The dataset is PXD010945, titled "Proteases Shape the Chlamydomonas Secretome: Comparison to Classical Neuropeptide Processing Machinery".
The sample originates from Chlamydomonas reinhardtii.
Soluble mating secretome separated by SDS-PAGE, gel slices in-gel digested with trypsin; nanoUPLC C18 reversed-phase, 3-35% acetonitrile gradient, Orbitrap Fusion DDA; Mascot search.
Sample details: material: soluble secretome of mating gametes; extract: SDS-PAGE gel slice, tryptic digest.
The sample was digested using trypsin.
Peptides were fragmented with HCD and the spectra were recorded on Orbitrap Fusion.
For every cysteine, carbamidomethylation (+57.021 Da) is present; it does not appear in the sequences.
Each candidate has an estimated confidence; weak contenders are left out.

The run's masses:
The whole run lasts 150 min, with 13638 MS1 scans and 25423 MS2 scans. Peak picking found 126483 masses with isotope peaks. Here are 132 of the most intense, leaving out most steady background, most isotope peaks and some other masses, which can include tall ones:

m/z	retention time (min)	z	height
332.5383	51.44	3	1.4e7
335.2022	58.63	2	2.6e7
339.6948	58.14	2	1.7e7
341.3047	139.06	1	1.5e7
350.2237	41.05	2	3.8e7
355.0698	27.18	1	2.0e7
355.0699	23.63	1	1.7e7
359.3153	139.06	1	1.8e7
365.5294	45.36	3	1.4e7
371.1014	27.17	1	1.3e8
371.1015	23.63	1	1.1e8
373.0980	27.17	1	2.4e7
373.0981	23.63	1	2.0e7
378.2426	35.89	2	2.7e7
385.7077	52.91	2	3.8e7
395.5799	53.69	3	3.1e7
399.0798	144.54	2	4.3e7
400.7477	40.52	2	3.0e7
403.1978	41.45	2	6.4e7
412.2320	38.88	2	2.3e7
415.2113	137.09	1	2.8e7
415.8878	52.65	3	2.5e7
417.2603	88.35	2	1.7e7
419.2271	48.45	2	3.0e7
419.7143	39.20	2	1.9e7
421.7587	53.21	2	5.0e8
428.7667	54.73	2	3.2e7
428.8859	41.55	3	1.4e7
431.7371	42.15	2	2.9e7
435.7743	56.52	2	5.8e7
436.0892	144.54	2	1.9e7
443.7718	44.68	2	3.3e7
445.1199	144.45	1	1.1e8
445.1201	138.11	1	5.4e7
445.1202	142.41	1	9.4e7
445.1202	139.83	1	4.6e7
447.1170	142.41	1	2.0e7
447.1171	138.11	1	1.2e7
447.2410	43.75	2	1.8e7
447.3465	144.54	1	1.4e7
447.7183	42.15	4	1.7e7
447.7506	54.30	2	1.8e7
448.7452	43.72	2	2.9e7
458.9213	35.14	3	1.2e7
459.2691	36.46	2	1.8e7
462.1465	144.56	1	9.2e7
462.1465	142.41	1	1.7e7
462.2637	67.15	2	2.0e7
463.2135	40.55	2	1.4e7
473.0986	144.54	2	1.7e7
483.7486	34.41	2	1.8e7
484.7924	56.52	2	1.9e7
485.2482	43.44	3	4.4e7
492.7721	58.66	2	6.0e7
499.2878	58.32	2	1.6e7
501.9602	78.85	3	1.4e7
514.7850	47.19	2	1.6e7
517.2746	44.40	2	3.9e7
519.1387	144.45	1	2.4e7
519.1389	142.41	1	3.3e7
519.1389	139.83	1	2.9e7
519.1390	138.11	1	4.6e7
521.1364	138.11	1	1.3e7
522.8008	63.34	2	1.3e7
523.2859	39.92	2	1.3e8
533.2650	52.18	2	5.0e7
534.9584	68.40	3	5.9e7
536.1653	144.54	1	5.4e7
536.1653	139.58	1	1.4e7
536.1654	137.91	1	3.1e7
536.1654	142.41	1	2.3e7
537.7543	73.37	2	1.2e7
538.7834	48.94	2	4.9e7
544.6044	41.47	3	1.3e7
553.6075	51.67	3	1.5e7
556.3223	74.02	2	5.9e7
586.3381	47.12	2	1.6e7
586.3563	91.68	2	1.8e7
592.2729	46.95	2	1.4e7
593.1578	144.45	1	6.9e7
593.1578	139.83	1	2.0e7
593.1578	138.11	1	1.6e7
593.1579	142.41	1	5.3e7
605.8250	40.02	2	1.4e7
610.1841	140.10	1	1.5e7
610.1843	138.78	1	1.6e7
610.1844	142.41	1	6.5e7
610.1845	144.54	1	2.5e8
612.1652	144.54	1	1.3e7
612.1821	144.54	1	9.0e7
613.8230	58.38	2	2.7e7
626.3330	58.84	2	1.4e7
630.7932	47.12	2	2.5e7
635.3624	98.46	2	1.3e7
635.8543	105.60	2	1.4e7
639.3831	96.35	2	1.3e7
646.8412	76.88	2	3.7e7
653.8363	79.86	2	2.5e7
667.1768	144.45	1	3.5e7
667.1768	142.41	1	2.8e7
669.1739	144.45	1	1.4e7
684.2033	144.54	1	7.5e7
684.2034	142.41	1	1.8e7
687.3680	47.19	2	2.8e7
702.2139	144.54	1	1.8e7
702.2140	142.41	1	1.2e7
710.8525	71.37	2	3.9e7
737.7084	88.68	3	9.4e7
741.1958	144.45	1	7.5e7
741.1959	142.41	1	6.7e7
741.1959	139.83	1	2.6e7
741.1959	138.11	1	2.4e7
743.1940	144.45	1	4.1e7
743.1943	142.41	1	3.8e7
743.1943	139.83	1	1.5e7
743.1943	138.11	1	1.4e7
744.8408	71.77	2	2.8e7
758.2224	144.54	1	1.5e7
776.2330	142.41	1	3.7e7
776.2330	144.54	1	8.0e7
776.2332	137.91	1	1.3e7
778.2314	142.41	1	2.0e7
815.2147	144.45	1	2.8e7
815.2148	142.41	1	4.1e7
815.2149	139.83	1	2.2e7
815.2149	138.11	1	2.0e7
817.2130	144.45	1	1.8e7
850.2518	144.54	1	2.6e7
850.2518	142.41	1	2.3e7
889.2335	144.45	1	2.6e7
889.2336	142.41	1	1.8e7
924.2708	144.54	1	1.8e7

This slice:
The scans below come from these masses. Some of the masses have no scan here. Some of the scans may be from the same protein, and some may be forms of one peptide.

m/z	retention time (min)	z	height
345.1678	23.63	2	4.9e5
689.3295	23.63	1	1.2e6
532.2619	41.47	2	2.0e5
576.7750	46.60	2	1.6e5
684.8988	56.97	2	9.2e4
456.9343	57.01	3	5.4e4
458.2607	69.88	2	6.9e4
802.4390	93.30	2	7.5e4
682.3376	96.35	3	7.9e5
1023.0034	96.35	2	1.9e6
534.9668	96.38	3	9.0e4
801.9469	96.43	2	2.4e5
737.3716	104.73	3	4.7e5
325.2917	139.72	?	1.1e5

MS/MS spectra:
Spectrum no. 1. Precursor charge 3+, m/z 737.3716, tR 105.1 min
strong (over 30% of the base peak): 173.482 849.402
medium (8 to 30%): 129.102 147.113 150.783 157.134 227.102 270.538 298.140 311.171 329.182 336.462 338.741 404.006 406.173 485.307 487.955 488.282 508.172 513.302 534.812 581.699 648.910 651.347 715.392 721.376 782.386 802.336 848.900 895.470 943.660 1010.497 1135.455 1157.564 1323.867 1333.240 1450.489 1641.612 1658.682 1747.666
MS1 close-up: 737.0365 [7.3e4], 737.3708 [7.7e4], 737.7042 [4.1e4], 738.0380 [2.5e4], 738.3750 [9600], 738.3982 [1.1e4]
Suggested sequence: no reliable match
Some peaks fit a peptide that may have been co-isolated: GVTALAPEAQNFDLMYNQVK (3+), giving y1 147.113, b4 329.182, y4 488.282, b6 513.302, y5 651.347, y6 782.386, y7 895.470, y8 1010.497, y9 1157.564

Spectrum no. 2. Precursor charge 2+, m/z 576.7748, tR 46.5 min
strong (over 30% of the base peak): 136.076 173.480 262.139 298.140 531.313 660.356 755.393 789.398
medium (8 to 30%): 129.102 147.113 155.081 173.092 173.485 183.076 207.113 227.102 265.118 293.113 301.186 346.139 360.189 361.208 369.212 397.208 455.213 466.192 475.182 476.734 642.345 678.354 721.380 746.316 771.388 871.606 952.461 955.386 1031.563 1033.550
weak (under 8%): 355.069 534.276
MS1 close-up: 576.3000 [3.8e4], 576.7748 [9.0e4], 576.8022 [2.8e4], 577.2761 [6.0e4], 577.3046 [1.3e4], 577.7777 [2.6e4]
Suggested sequence: EAYEEGLVDK (confident)
Source protein: ATP-dependent Clp protease proteolytic subunit (CHLRE_14g619100v5, A0A2K3CXW8)
Fragment ions:
ion	m/z
y1-H2O	129.102
imm(Y)	136.076
y1	147.113
a2	173.092
b2-H2O	183.076
y2	262.139
int(YE-CO)	265.118
int(YE)	293.113
b3-H2O	346.139
y3	361.208
b4-H2O	475.182
y8^2	476.734
y5	531.313
y6-H2O	642.345
y6	660.356
y7-H2O	771.388
y7	789.398
y8	952.461

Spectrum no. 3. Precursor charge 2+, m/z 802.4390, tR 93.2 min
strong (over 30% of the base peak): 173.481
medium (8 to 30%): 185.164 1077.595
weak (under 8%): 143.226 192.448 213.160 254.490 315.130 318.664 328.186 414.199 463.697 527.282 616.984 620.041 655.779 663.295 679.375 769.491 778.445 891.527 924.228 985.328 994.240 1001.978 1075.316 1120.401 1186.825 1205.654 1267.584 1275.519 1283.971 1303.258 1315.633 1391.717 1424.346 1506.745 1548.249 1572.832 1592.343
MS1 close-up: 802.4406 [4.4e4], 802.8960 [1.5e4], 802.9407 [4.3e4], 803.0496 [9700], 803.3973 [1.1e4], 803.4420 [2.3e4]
Suggested sequence: VIDAGAN[Deamidated]ALVAGSAVFK (fairly confident)
Source protein: Ribulose-phosphate 3-epimerase (CHLRE_12g511900v5, A8IKW6)
Fragment ions:
ion	m/z
a2	185.164
b2	213.160
int(DAGA)	315.130
b3	328.186
b6	527.282
y7	679.375
y8	778.445
y9	891.527
y11	1077.595
y13	1205.654
y15	1391.717

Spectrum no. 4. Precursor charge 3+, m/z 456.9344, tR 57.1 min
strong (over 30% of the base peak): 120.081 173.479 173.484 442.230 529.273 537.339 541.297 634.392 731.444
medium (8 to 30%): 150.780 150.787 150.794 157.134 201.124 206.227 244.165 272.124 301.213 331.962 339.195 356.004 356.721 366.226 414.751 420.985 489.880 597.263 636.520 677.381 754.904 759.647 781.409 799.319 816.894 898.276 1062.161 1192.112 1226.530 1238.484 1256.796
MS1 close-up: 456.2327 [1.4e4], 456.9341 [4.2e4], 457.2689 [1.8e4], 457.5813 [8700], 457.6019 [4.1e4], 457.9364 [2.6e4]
Suggested sequence: VVEAAAPPPPPVPK (fairly confident)
Source protein: NAD(P)-binding domain-containing protein (CHLRE_06g269050v5, A0A2K3DN68)
Fragment ions:
ion	m/z
y2	244.165
int(EAA)	272.124
y7^2	366.226
y8^2	414.751
y5	537.339
b6	541.297
y6	634.392
y7	731.444

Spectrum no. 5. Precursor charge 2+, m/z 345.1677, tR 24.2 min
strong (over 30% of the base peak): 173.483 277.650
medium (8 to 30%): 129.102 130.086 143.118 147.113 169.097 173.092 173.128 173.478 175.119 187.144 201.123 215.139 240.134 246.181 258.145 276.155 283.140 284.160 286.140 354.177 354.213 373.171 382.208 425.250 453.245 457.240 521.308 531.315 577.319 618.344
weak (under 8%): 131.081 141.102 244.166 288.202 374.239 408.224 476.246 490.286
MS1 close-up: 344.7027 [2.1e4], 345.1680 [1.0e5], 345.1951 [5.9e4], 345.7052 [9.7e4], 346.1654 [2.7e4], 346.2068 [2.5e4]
Suggested sequence: APANVM[Oxidation]A (fairly confident)
Source protein: Ribulose-phosphate 3-epimerase (CHLRE_12g511900v5, A8IKW6)
Fragment ions:
ion	m/z
a2	141.102
b2	169.097
y2-CH4SO	173.092
b3	240.134
b4	354.177
a5	425.250
b5	453.245
y5-CH4SO	457.240

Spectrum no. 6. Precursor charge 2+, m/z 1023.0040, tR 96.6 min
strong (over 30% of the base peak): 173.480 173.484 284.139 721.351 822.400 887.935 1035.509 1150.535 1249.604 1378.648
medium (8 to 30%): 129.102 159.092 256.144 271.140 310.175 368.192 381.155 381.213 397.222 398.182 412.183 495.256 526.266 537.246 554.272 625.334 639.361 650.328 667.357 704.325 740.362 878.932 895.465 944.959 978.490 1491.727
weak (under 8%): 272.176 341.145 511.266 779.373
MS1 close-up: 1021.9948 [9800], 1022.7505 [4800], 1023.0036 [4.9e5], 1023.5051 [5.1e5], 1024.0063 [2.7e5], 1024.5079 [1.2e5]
Suggested sequence: GVNPWIEVDGGVTPENAYK (confident)
Source protein: Ribulose-phosphate 3-epimerase (CHLRE_12g511900v5, A8IKW6)
Fragment ions:
ion	m/z
a2	129.102
imm(W)	159.092
int(PW-CO)	256.144
b3	271.140
int(PW)	284.139
y2	310.175
int(PEN)	341.145
b4	368.192
y3	381.213
int(PWI)	397.222
int(NPW)	398.182
int(PENA)	412.183
y4	495.256
int(NPWI)	511.266
int(PWIE)	526.266
b5-NH3	537.246
b5	554.272
int(PWIEV)	625.334
a6	639.361
b6-NH3	650.328
b6	667.357
y6-NH3	704.325
y6	721.351
int(PWIEVD)	740.362
b7-NH3	779.373
y7	822.400
y16-H2O^2	878.932
y16^2	887.935
b8	895.465
y17^2	944.959
y9	978.490
y10	1035.509
y11	1150.535
y12	1249.604
y13	1378.648
y14	1491.727

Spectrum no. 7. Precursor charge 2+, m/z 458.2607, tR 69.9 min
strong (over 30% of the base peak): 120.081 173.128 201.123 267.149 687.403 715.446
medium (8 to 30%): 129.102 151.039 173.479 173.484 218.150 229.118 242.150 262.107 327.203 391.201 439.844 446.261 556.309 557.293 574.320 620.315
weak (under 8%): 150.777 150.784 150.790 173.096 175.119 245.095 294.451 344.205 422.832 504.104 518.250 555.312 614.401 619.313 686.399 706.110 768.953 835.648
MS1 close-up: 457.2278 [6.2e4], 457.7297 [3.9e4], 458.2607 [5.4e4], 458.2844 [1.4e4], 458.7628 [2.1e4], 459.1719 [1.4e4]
Suggested sequence: DILQLDAK (fairly confident)
Source protein: NIF system FeS cluster assembly NifU C-terminal domain-containing protein (CHLRE_17g710800v5, A0A2K3CPM4)
Fragment ions:
ion	m/z
y1-H2O	129.102
a2	201.123
y2	218.150
b2	229.118
y6^2	344.205
y4	446.261
y5-H2O	556.309
y5-NH3	557.293
y5	574.320
y6	687.403

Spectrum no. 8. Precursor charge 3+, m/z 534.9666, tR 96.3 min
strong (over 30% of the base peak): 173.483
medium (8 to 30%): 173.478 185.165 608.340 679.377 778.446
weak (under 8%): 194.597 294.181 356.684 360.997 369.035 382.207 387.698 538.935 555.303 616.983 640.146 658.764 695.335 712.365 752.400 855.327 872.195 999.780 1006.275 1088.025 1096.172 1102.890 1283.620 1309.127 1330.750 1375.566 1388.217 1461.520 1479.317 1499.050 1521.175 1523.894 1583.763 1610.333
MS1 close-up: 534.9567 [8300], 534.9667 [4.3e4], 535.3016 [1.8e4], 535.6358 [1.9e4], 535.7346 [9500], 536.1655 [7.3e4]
Suggested sequence: VIDAGANALVAGSAVFK (fairly confident)
Source protein: Ribulose-phosphate 3-epimerase (CHLRE_12g511900v5, A8IKW6)
Fragment ions:
ion	m/z
a2	185.165
y2	294.181
y6	608.340
y7	679.377
b8-NH3	695.335
b8	712.365
y8	778.446

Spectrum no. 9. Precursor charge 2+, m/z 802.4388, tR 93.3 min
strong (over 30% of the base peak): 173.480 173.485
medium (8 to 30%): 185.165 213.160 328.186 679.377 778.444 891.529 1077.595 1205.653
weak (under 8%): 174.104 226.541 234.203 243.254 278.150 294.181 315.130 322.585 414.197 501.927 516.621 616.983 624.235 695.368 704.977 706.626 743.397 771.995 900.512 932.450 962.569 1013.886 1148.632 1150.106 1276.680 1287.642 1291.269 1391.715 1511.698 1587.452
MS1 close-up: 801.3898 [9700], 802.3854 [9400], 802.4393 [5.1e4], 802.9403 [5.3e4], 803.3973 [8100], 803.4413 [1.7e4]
Same precursor as scan 3 and at about the same time. Recurring here: scan 3's b2, b3, y7, y8, y9, y11, y13 and y15.
Suggested sequence: VIDAGAN[Deamidated]ALVAGSAVFK (confident)
Source protein: Ribulose-phosphate 3-epimerase (CHLRE_12g511900v5, A8IKW6)
Fragment ions:
ion	m/z
a2	185.165
b2	213.160
y2	294.181
int(DAGA)	315.130
b3	328.186
y7	679.377
y8	778.444
y9	891.529
y10	962.569
y11	1077.595
y12	1148.632
y13	1205.653
y14	1276.680
y15	1391.715

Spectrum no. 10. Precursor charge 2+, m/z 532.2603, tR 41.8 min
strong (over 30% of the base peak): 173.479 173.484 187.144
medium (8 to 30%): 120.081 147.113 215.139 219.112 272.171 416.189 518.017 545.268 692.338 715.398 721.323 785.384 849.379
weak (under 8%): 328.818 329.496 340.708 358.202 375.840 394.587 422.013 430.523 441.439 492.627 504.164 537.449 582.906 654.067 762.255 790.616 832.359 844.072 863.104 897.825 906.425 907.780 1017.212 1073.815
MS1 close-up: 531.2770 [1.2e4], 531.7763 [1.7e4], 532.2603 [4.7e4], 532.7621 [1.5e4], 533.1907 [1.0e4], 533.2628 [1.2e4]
Suggested sequence: TLQTM[Oxidation]YYK (fairly confident)
Source protein: GHMP kinase N-terminal domain-containing protein (CHLRE_02g145050v5, A8J0V1)
Fragment ions:
ion	m/z
y1	147.113
a2	187.144
b2	215.139
y6-H2O^2	416.189
y5	721.323
y6-CH4SO	785.384
y6-NH3	832.359
y6	849.379

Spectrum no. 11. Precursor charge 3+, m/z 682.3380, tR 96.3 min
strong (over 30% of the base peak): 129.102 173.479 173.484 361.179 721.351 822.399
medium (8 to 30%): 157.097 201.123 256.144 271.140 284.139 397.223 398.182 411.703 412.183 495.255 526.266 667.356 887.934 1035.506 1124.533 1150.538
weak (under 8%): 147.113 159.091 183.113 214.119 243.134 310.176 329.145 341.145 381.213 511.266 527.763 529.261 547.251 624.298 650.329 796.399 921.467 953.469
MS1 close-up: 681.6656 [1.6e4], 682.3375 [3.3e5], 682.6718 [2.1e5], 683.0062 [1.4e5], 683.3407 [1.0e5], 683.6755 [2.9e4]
The same neutral mass as scan 6, at another charge and at about the same time. The peaks in common include that scan's y2, y3, y4, y6, y7, y10, y11 and y16^2.
Suggested sequence: GVNPWIEVDGGVTPENAYK (confident)
Source protein: Ribulose-phosphate 3-epimerase (CHLRE_12g511900v5, A8IKW6)
Fragment ions:
ion	m/z
a2	129.102
y1	147.113
b2	157.097
imm(W)	159.091
int(VT-H2O)	183.113
int(VT)	201.123
int(VN)	214.119
int(IE)	243.134
int(PW-CO)	256.144
b3	271.140
int(PW)	284.139
y2	310.176
int(VDGG)	329.145
int(PEN)	341.145
y6^2	361.179
y3	381.213
int(PWI)	397.223
int(NPW)	398.182
y7^2	411.703
int(PENA)	412.183
y4	495.255
int(NPWI)	511.266
int(PWIE)	526.266
y5	624.298
b6-NH3	650.329
b6	667.356
y6	721.351
b7	796.399
y7	822.399
y16^2	887.934
y8	921.467
y10	1035.506
b11	1124.533
y11	1150.538

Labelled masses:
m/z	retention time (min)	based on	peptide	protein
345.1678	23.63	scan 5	APANVM[Oxidation]A	Ribulose-phosphate 3-epimerase (A8IKW6)
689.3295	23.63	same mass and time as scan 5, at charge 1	APANVM[Oxidation]A	Ribulose-phosphate 3-epimerase (A8IKW6)
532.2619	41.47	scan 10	TLQTM[Oxidation]YYK	GHMP kinase N-terminal domain-containing protein (A8J0V1)
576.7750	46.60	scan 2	EAYEEGLVDK	ATP-dependent Clp protease proteolytic subunit (A0A2K3CXW8)
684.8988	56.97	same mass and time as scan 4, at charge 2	VVEAAAPPPPPVPK	NAD(P)-binding domain-containing protein (A0A2K3DN68)
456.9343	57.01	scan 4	VVEAAAPPPPPVPK	NAD(P)-binding domain-containing protein (A0A2K3DN68)
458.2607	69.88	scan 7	DILQLDAK	NIF system FeS cluster assembly NifU C-terminal domain-containing protein (A0A2K3CPM4)
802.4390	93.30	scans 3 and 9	VIDAGAN[Deamidated]ALVAGSAVFK	Ribulose-phosphate 3-epimerase (A8IKW6)
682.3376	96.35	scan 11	GVNPWIEVDGGVTPENAYK	Ribulose-phosphate 3-epimerase (A8IKW6)
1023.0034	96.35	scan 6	GVNPWIEVDGGVTPENAYK	Ribulose-phosphate 3-epimerase (A8IKW6)
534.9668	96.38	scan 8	VIDAGANALVAGSAVFK	Ribulose-phosphate 3-epimerase (A8IKW6)
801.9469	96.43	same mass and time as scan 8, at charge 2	VIDAGANALVAGSAVFK	Ribulose-phosphate 3-epimerase (A8IKW6)
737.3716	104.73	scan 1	unknown	-
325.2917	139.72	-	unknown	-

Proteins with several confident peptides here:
- Scans 3, 5, 6, 8, 9 and 11: 3 peptides of Ribulose-phosphate 3-epimerase (CHLRE_12g511900v5, A8IKW6). These scans cover residues 208-243 and 259-265 of its 265 residues.